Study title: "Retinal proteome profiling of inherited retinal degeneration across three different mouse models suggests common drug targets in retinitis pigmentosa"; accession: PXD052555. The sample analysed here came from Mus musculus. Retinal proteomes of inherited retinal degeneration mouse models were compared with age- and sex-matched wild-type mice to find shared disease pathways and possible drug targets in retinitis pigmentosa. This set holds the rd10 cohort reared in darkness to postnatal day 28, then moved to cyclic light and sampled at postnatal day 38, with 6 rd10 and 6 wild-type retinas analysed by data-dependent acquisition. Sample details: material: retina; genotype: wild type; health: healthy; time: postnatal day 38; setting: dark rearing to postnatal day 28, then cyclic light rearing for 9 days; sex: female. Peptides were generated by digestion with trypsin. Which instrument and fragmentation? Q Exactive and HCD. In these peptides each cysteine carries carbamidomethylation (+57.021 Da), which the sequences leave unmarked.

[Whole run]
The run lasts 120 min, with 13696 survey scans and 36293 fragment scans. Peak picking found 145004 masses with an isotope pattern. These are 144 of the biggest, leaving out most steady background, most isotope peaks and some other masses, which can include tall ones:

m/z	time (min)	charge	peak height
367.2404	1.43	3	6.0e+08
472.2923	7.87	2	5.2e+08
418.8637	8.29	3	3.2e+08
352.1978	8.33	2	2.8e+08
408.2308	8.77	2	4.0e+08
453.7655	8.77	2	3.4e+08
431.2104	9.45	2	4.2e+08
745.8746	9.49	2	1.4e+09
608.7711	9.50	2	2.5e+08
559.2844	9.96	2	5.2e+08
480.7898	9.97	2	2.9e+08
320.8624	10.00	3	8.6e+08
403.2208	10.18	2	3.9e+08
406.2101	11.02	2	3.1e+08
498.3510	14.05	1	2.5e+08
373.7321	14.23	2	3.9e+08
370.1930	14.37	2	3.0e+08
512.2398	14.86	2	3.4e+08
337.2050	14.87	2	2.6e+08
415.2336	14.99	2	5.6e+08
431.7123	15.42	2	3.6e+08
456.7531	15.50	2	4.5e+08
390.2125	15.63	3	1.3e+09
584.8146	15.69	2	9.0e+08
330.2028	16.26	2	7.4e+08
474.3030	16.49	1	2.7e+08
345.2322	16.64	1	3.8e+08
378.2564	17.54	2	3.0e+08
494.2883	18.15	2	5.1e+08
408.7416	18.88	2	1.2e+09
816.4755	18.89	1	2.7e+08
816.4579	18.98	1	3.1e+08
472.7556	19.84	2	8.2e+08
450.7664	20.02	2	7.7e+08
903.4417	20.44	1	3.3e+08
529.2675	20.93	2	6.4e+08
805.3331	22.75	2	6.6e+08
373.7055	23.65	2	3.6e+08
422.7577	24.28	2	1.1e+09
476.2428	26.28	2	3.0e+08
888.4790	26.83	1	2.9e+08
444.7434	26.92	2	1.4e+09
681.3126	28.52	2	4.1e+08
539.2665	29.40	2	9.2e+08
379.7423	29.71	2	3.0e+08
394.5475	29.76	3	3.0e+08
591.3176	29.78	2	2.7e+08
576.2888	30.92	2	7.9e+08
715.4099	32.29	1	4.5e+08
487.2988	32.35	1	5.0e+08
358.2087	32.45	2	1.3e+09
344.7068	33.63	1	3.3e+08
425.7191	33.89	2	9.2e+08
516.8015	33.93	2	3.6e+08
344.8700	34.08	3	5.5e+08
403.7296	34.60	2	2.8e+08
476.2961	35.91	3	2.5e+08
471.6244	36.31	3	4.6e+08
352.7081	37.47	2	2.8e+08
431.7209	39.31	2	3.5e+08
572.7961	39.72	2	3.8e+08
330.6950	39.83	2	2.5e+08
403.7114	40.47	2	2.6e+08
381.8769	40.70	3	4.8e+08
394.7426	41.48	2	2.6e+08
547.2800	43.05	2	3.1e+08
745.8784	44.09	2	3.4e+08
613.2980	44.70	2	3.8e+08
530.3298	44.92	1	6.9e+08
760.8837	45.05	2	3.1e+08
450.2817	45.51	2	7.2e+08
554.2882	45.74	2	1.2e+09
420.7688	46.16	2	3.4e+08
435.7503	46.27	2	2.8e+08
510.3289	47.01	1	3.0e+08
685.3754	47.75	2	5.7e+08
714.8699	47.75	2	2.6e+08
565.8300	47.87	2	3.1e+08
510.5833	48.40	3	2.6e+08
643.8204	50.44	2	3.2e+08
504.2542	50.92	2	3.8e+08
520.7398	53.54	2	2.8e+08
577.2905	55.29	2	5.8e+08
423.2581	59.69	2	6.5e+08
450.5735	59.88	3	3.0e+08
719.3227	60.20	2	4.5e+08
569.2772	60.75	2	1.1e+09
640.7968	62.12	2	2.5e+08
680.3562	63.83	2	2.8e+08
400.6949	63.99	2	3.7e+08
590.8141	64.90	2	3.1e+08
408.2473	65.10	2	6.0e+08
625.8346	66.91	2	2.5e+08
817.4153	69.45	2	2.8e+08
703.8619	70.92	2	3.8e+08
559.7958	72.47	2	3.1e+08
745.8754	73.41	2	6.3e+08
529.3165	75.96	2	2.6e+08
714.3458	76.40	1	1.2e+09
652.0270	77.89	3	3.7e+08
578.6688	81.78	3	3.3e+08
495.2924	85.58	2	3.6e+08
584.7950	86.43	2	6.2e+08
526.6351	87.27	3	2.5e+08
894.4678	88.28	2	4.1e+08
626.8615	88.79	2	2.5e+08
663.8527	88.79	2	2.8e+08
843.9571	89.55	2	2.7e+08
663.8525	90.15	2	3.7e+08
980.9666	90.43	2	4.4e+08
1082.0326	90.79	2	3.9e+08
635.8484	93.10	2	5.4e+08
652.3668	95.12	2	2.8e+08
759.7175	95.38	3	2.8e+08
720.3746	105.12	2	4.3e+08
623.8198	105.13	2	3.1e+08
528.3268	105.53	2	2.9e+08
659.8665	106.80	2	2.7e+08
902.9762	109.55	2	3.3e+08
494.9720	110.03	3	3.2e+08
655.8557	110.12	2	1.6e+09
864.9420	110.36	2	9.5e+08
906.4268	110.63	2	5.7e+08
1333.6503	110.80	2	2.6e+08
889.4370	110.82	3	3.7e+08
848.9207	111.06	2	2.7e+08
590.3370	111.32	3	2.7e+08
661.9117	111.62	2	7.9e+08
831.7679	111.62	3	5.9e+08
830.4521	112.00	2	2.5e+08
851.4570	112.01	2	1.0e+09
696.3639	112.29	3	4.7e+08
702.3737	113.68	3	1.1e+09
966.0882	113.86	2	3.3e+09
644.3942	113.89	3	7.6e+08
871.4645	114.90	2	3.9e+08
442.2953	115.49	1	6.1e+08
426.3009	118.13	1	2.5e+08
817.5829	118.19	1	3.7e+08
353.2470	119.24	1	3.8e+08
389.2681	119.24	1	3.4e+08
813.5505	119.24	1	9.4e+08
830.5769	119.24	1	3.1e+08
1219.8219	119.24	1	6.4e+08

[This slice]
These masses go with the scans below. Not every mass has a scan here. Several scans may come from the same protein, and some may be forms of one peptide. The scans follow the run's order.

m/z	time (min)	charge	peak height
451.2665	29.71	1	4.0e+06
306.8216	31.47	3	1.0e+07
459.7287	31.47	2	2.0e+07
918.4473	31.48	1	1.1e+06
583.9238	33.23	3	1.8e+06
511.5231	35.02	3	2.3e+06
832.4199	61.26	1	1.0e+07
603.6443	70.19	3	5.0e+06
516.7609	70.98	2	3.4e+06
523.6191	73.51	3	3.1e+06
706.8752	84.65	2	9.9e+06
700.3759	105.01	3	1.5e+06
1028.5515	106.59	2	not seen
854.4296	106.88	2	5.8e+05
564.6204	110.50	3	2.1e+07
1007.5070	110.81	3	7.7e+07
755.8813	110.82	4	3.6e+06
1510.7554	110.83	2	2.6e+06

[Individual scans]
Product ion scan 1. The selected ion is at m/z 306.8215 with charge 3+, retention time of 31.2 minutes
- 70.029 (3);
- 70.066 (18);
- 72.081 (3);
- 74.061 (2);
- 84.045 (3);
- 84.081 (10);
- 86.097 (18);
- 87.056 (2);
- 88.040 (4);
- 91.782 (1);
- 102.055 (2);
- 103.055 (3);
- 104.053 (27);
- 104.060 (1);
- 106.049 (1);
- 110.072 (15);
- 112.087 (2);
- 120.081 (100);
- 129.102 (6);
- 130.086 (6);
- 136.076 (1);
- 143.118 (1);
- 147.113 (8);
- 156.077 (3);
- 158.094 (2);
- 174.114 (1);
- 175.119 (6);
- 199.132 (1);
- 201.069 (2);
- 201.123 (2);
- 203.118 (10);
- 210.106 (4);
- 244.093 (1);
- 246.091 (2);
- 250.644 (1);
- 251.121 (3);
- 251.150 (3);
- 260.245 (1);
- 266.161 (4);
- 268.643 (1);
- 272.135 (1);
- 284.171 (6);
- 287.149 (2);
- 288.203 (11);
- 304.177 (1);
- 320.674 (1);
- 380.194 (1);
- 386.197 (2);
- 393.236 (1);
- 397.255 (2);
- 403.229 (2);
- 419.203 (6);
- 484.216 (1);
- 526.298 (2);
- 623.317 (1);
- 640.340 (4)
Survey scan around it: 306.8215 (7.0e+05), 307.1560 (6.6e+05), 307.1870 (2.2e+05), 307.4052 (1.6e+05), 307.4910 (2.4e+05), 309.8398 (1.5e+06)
Possible peptides:
1. FMNELHK	firm, 99%
Protein: Synaptotagmin-1 (Syt1, P46096)
Peak labels: 74.061 y1^2+ | 84.045 immonium E-H2O | 84.081 immonium K-NH3 | 86.097 immonium L/I | 87.056 immonium N | 102.055 immonium E | 104.053 immonium M | 110.072 immonium H | 120.081 immonium F | 129.102 y1-H2O | 130.086 y1-NH3 | 147.113 y1 | 199.132 y3^2+ | 244.093 NE internal | 246.091 MN internal | 251.121 a2 | 251.150 LH internal | 266.161 y2-H2O | 284.171 y2 | 320.674 y5^2+ | 380.194 ELH internal | 386.197 y6^2+ | 397.255 y3 | 526.298 y4 | 623.317 y5-NH3 | 640.340 y5

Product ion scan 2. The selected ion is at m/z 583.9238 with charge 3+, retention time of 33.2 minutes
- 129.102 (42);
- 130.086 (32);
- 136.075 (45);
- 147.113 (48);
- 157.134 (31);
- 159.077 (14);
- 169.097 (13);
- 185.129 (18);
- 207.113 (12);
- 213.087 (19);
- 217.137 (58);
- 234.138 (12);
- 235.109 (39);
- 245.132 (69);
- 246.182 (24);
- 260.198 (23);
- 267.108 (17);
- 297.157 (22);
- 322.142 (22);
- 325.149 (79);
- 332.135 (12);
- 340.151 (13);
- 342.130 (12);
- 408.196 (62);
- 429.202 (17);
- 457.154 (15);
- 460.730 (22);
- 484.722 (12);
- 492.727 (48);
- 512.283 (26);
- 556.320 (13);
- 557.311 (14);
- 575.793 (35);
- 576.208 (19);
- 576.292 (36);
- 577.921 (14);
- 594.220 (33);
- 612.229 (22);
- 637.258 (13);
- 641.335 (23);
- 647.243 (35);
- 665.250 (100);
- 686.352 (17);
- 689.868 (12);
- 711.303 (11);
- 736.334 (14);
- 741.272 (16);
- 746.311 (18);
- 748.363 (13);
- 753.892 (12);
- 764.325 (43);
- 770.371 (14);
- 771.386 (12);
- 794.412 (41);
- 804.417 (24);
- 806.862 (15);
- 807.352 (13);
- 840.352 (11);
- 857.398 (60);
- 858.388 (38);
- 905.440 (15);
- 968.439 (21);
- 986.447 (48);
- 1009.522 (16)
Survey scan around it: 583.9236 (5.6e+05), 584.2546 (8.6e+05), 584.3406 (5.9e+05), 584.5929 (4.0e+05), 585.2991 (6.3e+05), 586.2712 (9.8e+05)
Possible peptides:
1. HPDEDAVESEEHEVK	firm, 99%
Protein: Serine/threonine-protein phosphatase 4 regulatory subunit 2 (Ppp4r2, Q0VGB7)
Peak labels: 129.102 y1-H2O | 130.086 y1-NH3 | 147.113 y1 | 246.182 y2 | 332.135 b3-H2O | 342.130 PDE internal | 429.202 y7^2+ | 484.722 y8-H2O^2+ | 512.283 y4 | 576.208 b5-H2O | 577.921 parent-H2O^3+ | 594.220 b5 | 637.258 a6 | 641.335 y5 | 647.243 b6-H2O | 665.250 b6 | 736.334 a7 | 746.311 b7-H2O | 764.325 b7 | 770.371 y6 | 806.862 y14^2+ | 857.398 y7 | 968.439 y8-H2O | 986.447 y8

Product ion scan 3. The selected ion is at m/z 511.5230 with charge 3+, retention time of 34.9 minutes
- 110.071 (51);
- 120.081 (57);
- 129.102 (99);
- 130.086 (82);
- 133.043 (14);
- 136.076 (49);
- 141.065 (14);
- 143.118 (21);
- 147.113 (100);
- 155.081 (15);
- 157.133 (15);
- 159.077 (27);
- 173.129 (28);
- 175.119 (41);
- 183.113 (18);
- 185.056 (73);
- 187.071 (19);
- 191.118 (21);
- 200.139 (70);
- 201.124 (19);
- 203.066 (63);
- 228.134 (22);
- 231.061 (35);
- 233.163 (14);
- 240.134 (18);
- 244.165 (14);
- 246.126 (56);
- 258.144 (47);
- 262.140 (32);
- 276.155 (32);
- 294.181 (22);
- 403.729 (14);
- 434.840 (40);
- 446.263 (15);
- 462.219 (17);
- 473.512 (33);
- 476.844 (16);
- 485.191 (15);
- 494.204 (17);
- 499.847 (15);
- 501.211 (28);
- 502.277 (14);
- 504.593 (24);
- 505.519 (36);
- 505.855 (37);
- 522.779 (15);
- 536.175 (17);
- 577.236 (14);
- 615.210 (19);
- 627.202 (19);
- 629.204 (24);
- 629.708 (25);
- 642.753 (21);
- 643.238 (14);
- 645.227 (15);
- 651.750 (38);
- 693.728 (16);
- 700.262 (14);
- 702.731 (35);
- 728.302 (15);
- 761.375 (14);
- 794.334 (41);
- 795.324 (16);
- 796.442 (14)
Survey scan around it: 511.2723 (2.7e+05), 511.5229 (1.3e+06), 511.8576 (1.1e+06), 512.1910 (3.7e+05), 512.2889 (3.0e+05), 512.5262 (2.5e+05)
Possible peptides:
1. DDDAETGLTDGEEK + a calcium ion in place of two protons (+37.947 Da) (site open)	tentative, 40%
Protein: Synaptotagmin-1 (Syt1, P46096), if the peptide is right
Peak labels: 129.102 y1-H2O | 130.086 y1-NH3 | 147.113 y1 | 203.066 a2 | 231.061 b2 | 258.144 y2-H2O | 276.155 y2 | 434.840 y12^3+ | 462.219 y4 | 485.191 y9-H2O^2+ | 494.204 y9^2+ | 505.519 parent-H2O^3+ | 505.855 parent-H2O^3+ 13C | 629.204 b6-H2O | 642.753 y12-H2O^2+ | 643.238 y12-NH3^2+ | 651.750 y12^2+ | 700.262 y13-H2O^2+

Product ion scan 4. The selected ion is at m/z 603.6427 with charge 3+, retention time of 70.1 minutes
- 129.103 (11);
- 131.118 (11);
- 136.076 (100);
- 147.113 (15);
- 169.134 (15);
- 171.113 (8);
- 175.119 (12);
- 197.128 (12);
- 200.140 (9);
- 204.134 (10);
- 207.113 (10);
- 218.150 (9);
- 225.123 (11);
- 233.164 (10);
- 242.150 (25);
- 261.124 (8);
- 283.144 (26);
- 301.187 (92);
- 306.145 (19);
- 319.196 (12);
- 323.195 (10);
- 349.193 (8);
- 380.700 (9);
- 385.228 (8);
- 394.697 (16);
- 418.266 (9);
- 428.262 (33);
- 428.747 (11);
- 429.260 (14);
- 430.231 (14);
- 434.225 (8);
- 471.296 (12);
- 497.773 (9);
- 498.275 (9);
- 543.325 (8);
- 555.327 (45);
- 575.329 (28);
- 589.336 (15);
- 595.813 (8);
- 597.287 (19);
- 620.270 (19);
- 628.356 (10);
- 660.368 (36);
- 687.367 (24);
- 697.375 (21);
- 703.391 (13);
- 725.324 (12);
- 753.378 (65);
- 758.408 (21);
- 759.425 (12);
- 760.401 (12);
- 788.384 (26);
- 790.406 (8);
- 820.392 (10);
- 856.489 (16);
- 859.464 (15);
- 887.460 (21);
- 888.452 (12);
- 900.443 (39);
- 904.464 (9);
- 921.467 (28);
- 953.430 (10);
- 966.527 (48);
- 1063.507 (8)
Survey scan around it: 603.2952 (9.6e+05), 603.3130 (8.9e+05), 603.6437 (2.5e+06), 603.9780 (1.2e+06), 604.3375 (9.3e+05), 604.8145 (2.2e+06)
Possible peptides:
1. ESHLSNGLDPVAETAIR	good, 90%
Protein: Phospholipid transfer protein C2CD2L (C2cd2l, Q80X80)
Peak labels: 175.119 y1 | 428.747 y8^2+ | 589.336 y5 | 660.368 y6 | 725.324 b7 | 759.425 y7 | 820.392 b8-H2O | 856.489 y8 | 953.430 b9
Apparently also in the isolation window: FLRPNCVYASEGLPGK (3+), giving 147.113 y1 | 204.134 y2 | 301.187 y3 | 471.296 y5 | 628.356 b5 | 687.367 y7 | 758.408 y8 | 788.384 b6 | 887.460 b7 | 921.467 y9

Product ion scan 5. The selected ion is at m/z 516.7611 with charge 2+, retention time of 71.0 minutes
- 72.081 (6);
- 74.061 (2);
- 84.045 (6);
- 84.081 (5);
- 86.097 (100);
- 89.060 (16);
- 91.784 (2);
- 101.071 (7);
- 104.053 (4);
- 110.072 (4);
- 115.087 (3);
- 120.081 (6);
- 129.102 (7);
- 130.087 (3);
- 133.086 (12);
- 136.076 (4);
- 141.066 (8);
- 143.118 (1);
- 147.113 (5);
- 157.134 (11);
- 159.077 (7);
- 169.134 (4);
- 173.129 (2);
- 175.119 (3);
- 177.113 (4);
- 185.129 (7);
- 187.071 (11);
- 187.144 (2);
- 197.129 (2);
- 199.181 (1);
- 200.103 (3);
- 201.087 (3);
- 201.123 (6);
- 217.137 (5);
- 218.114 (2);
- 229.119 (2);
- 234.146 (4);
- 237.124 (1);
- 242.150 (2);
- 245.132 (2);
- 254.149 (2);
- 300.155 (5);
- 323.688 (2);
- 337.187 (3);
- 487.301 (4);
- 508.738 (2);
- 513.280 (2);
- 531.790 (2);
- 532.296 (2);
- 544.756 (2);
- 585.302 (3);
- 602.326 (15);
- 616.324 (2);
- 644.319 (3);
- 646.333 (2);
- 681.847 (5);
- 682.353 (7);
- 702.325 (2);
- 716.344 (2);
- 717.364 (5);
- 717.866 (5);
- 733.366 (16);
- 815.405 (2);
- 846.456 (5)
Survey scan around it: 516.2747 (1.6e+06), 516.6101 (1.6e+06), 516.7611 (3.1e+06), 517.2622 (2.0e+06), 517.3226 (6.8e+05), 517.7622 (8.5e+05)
Possible peptides:
1. ADLMDRLQA	firm, 99%
Protein: Heterogeneous nuclear ribonucleoprotein U (Hnrnpu, Q8VEK3)
Peak labels: 84.045 immonium Q-NH3 | 86.097 immonium L/I | 101.071 immonium Q | 104.053 immonium M | 159.077 a2 | 187.071 b2 | 200.103 y2-H2O | 201.087 y2-NH3 | 201.123 DL-CO internal | 217.137 LM-CO internal | 218.114 y2 | 229.119 DL internal | 242.150 LQ internal | 245.132 LM internal | 300.155 b3 | 487.301 y4 | 513.280 DRLQ internal | 585.302 y5-NH3 | 602.326 y5 | 702.325 b6 | 716.344 y6-NH3 | 733.366 y6 | 815.405 b7 | 846.456 y7

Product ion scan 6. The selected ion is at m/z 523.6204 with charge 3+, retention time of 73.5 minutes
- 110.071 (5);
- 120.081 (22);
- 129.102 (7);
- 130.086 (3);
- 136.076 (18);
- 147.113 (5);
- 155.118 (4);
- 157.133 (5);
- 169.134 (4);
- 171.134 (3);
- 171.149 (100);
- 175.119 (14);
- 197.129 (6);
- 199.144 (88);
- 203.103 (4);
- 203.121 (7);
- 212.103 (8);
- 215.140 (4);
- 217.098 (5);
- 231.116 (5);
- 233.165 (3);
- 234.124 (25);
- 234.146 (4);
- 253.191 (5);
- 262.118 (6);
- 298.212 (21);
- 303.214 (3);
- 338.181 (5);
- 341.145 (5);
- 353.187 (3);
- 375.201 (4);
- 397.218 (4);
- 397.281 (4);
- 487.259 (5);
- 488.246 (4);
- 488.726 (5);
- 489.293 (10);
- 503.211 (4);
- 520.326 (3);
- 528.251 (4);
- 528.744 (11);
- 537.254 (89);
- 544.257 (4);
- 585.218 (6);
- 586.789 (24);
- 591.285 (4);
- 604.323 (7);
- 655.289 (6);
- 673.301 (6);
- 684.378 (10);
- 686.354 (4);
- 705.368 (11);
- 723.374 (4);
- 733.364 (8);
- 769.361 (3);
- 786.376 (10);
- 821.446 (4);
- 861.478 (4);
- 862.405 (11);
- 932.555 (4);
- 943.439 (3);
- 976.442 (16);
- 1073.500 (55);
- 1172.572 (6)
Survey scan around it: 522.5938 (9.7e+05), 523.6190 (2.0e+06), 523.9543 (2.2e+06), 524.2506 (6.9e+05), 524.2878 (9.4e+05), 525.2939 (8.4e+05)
Possible peptides:
1. VVVVVPNEEDWKR	firm, 99%
Protein: Heterogeneous nuclear ribonucleoprotein U-like protein 2 (Hnrnpul2, Q00PI9)
Peak labels: 169.134 VP-CO internal | 171.149 a2 | 175.119 y1 | 197.129 VP internal | 199.144 b2 | 212.103 PN internal | 298.212 b3 | 303.214 y2 | 341.145 PNE internal | 397.281 b4 | 488.726 y7^2+ | 489.293 y3 | 528.251 y8-H2O^2+ | 528.744 y8-NH3^2+ | 537.254 y8^2+ | 585.218 PNEED internal | 586.789 y9^2+ | 604.323 y4 | 733.364 y5 | 862.405 y6 | 976.442 y7 | 1073.500 y8 | 1172.572 y9

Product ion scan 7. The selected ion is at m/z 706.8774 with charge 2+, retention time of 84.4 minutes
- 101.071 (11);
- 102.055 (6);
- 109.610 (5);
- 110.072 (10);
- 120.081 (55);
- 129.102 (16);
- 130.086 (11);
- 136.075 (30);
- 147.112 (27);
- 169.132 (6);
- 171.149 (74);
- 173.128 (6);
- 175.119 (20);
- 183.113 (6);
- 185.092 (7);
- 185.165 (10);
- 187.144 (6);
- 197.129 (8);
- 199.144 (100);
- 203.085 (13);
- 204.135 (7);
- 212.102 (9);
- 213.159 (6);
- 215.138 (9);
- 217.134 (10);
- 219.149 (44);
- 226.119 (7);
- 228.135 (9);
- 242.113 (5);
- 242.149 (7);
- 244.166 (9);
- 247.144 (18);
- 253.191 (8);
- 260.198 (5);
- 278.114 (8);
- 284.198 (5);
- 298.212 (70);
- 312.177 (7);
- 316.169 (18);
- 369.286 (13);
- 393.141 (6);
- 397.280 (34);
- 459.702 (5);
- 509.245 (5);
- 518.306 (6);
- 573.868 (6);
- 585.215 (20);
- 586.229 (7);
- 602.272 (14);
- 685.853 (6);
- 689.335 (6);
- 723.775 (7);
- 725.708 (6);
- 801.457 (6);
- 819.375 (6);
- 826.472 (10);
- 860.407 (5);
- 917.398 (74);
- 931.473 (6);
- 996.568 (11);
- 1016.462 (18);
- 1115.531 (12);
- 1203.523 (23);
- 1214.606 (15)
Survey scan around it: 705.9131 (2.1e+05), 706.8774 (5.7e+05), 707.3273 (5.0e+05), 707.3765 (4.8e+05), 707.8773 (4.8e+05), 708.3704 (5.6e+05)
Against scan 6, the neutral mass is about 156.10 Da lighter. The peaks in common include scan 6's b2, b3 and b4. Shifted by that mass: that scan's y2 to 147.112 (y1 here), y8 to 917.398 (y7 here), y9 to 1016.462 (y8 here).
Possible peptides:
1. VVVVVPNEEDWK	good, 90%
Protein: Heterogeneous nuclear ribonucleoprotein U-like protein 2 (Hnrnpul2, Q00PI9)
Peak labels: 102.055 immonium E | 129.102 y1-H2O | 130.086 y1-NH3 | 147.112 y1 | 169.132 VP-CO internal | 171.149 a2 | 197.129 VP internal | 199.144 b2 | 212.102 PN internal | 298.212 b3 | 316.169 y2-NH3 | 369.286 a4 | 397.280 b4 | 585.215 PNEED internal | 917.398 y7 | 1016.462 y8 | 1115.531 y9 | 1214.606 y10

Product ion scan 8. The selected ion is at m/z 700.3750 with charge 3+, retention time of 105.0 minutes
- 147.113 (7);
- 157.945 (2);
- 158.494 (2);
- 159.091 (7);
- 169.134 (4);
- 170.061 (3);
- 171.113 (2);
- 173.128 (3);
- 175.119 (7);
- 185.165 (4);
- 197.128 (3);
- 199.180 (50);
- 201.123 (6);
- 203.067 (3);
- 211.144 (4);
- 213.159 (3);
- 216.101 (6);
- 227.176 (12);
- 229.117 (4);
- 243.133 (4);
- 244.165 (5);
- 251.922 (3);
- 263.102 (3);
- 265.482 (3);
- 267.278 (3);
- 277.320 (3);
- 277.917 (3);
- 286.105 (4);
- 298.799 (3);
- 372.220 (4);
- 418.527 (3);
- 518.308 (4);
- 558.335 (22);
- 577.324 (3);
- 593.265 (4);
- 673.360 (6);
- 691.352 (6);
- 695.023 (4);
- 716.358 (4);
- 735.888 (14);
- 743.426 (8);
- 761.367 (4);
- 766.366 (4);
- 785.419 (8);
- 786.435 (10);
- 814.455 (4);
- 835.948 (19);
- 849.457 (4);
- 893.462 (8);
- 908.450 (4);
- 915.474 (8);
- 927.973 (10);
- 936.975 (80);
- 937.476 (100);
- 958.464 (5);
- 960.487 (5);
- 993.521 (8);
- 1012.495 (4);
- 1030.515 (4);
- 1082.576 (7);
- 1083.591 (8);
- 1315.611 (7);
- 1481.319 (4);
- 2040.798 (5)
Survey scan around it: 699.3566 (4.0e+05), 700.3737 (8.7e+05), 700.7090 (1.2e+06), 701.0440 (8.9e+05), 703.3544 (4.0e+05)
Possible peptides:
1. LISDTVGQRVDEIDAAIQR	firm, 99%
Protein: Microtubule-actin cross-linking factor 1, isoforms 1/2/3/4 (Macf1, Q9QXZ0)
Peak labels: 173.128 IS-CO internal | 175.119 y1 | 199.180 a2 | 201.123 IS internal | 203.067 SD internal | 227.176 b2 | 229.117 ID internal | 243.133 EI internal | 558.335 y5 | 673.360 y6 | 735.888 y13^2+ | 785.419 y14^2+ | 786.435 y7 | 835.948 y15^2+ | 893.462 y16^2+ | 915.474 y8 | 927.973 y17-H2O^2+ | 936.975 y17^2+ | 937.476 y17^2+ 13C | 993.521 y18^2+ | 1012.495 y9-H2O | 1030.515 y9

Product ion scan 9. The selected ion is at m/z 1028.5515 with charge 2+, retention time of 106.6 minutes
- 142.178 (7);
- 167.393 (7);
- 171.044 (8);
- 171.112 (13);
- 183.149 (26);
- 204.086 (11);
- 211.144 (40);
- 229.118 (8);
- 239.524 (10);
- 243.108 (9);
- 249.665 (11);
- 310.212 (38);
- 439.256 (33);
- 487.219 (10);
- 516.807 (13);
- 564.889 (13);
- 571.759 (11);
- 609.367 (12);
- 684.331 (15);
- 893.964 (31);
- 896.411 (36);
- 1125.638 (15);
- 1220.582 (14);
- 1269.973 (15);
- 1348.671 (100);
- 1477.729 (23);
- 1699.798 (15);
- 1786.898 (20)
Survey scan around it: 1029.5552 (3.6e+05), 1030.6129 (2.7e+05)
Possible peptides:
1. GIVPIVEPEILPDGDHDLK	good, 90%
Protein: Fructose-bisphosphate aldolase C (Aldoc, P05063) (or a close relative)
Peak labels: 171.112 b2 | 183.149 PI-CO internal | 211.144 PI internal | 229.118 VE internal | 310.212 IVP internal | 439.256 PIVE internal | 684.331 y6 | 893.964 y16^2+ | 896.411 y8 | 1348.671 y12

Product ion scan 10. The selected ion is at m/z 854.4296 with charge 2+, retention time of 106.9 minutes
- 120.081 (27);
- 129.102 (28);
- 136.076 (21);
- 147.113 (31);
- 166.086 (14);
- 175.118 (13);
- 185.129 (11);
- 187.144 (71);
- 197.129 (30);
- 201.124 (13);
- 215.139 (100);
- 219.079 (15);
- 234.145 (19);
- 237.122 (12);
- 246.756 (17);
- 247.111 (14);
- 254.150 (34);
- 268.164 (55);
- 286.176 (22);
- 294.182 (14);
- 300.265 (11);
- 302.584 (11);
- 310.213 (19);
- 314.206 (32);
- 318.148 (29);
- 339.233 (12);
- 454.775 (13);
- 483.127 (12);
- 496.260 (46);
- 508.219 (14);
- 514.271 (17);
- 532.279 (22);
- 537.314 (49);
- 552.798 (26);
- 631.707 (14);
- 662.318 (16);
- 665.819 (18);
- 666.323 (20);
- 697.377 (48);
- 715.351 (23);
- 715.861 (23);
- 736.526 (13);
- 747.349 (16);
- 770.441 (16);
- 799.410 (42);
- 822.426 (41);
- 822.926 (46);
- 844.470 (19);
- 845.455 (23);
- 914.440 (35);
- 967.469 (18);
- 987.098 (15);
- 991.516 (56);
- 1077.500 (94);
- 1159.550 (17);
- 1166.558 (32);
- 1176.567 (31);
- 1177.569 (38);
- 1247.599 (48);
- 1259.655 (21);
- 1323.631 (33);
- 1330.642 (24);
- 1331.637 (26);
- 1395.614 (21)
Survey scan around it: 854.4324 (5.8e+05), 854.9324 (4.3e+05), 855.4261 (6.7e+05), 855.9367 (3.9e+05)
Possible peptides:
1. TLVM(ox)AVYDFDRFSK	good, 90%
Protein: Synaptotagmin-1 (Syt1, P46096)
Peak labels: 120.081 immonium F | 129.102 y1-H2O | 136.076 immonium Y | 147.113 y1 | 187.144 a2 | 197.129 b2-H2O | 215.139 b2 | 234.145 y2 | 314.206 b3 | 318.148 VM(ox)A internal | 514.271 b5-H2O | 532.279 b5 | 537.314 y4 | 747.349 y12^2+ | 799.410 y6 | 822.426 parent-CH4SO^2+ | 822.926 parent-CH4SO^2+ 13C | 914.440 y7 | 1077.500 y8 | 1159.550 y9-NH3 | 1176.567 y9 | 1177.569 y9 13C | 1247.599 y10 | 1330.642 y11-CH4SO | 1331.637 y11-CH4SO 13C

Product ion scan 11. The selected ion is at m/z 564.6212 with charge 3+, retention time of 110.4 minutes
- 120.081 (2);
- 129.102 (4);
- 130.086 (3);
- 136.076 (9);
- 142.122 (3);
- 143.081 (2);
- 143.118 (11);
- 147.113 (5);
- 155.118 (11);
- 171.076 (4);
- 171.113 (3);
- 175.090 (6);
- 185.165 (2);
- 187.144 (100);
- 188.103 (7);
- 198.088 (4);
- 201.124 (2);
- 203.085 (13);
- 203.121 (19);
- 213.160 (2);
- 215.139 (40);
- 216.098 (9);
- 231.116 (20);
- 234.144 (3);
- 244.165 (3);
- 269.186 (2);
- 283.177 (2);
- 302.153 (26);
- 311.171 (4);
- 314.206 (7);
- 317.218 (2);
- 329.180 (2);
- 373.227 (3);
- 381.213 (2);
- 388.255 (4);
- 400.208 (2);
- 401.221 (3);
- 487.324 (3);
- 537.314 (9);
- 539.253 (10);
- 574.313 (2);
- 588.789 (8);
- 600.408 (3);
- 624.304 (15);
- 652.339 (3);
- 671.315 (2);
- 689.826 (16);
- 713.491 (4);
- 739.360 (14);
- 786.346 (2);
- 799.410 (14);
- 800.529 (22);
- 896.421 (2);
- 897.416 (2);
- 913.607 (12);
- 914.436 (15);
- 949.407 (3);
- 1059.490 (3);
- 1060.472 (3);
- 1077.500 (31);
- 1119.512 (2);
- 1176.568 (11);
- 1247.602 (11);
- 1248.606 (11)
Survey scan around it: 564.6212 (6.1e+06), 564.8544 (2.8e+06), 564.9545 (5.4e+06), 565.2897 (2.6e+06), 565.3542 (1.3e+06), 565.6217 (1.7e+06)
Compared with scan 10, the neutral mass is about 16.00 Da lighter. Recurring here: that scan's y1, y2, y4, y6, y7, y8, y9 and y10. Moved by the same mass, divided by the ion's charge: that scan's y12^2+ to 739.360.
Possible peptides:
1. TLVMAVYDFDRFSK	firm, 99%
Protein: Synaptotagmin-1 (Syt1, P46096)
Peak labels: 120.081 immonium F | 129.102 y1-H2O | 130.086 y1-NH3 | 136.076 immonium Y | 143.118 AV-CO internal | 147.113 y1 | 171.113 AV internal | 175.090 MA-CO internal | 185.165 LV-CO internal | 187.144 a2 | 203.085 MA internal | 203.121 VM-CO internal | 213.160 LV internal | 215.139 b2 | 231.116 VM internal | 234.144 y2 | 302.153 VMA internal | 314.206 b3 | 381.213 y3 | 400.208 y6^2+ | 401.221 VMAV internal | 537.314 y4 | 539.253 y8^2+ | 588.789 y9^2+ | 624.304 y10^2+ | 652.339 y5 | 689.826 y11^2+ | 739.360 y12^2+ | 799.410 y6 | 896.421 y7-H2O | 897.416 y7-NH3 | 914.436 y7 | 1059.490 y8-H2O | 1060.472 y8-NH3 | 1077.500 y8 | 1176.568 y9 | 1247.602 y10 | 1248.606 y10 13C

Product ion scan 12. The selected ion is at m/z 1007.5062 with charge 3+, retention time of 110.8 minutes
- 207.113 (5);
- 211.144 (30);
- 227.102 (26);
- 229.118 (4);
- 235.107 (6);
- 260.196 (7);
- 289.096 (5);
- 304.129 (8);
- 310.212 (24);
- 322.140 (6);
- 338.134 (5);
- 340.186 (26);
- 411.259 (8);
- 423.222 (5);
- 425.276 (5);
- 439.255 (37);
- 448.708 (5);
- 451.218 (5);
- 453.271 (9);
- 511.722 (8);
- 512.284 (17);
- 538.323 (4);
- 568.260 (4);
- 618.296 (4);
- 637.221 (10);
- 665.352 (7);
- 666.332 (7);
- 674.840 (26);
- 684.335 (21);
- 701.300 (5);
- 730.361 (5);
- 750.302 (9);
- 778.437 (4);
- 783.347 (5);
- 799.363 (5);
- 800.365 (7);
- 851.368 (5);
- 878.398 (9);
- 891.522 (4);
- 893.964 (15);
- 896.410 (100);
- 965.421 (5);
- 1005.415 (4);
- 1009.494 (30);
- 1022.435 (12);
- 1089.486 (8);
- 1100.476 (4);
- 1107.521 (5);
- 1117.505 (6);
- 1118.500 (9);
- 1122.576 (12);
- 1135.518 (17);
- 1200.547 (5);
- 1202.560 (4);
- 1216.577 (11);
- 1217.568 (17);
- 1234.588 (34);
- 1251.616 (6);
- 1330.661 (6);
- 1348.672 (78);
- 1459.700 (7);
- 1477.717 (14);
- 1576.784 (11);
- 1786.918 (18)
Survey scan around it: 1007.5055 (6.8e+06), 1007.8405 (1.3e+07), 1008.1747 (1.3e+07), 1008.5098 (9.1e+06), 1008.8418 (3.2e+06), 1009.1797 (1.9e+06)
Relative to scan 9, this peptide measures about 964.41 Da heavier. Recurring here: that scan's y6, y8, y12 and y16^2+. Moved by the same mass: that scan's b2 to 1135.518 (b10 here).
Possible peptides:
1. YASICQQNGIVPIVEPEILPDGDHDLK	firm, 99%
Protein: Fructose-bisphosphate aldolase C (Aldoc, P05063) (or a close relative)
Peak labels: 207.113 a2 | 211.144 PI internal | 227.102 EP internal | 229.118 VE internal | 235.107 b2 | 260.196 y2 | 289.096 CQ internal | 304.129 b3-H2O | 310.212 IVP internal | 322.140 b3 | 340.186 PEI internal | 439.255 PIVE internal | 448.708 y8^2+ | 453.271 PEIL internal | 512.284 y4 | 637.221 PDGDHD internal | 665.352 PIVEPE internal | 674.840 y12^2+ | 684.335 y6 | 730.361 y13-H2O^2+ | 799.363 y7 | 851.368 b7 | 878.398 y8-H2O | 893.964 y16^2+ | 896.410 y8 | 965.421 b8 | 1005.415 b9-NH3 | 1009.494 y9 | 1022.435 b9 | 1107.521 a10 | 1117.505 b10-H2O | 1118.500 b10-NH3 | 1122.576 y10 | 1135.518 b10 | 1216.577 b11-H2O | 1217.568 b11-NH3 | 1234.588 b11 | 1251.616 y11 | 1330.661 y12-H2O | 1348.672 y12 | 1459.700 y13-H2O | 1477.717 y13 | 1576.784 y14 | 1786.918 y16

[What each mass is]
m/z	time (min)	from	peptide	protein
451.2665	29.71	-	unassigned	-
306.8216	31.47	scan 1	FMNELHK	Syt1
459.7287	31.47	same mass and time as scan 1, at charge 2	FMNELHK	Syt1
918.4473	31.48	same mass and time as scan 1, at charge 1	FMNELHK	Syt1
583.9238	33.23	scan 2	HPDEDAVESEEHEVK	Ppp4r2
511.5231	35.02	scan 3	DDDAETGLTDGEEK with a calcium ion in place of two protons (+37.947 Da); the site is not settled (only a guess)	Syt1, if the peptide is right
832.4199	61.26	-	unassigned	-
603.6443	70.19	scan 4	ESHLSNGLDPVAETAIR	C2cd2l
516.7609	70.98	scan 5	ADLMDRLQA	Hnrnpu
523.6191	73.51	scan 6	VVVVVPNEEDWKR	Hnrnpul2
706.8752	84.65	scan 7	VVVVVPNEEDWK	Hnrnpul2
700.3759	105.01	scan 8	LISDTVGQRVDEIDAAIQR	Macf1
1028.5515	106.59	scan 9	GIVPIVEPEILPDGDHDLK	Aldoc (or a close relative)
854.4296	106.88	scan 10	TLVM(ox)AVYDFDRFSK	Syt1
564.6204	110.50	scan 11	TLVMAVYDFDRFSK	Syt1
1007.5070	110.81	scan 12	YASICQQNGIVPIVEPEILPDGDHDLK	Aldoc (or a close relative)
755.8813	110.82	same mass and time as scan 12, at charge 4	YASICQQNGIVPIVEPEILPDGDHDLK	Aldoc (or a close relative)
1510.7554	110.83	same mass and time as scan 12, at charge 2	YASICQQNGIVPIVEPEILPDGDHDLK	Aldoc (or a close relative)

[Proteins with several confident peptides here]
- Scans 1, 10 and 11: 2 peptides of Synaptotagmin-1 (Syt1, P46096). These scans cover residues 46-52 and 223-236 of its 421 residues. Scan 3 may belong here too.
- Scans 6 and 7: 2 peptides of Heterogeneous nuclear ribonucleoprotein U-like protein 2 (Hnrnpul2, Q00PI9). These scans cover residues 557-569 of its 745 residues.
- Scans 9 and 12: 2 peptides of Fructose-bisphosphate aldolase C (Aldoc, P05063). These scans cover residues 174-200 of its 363 residues. Each could also come from a close relative.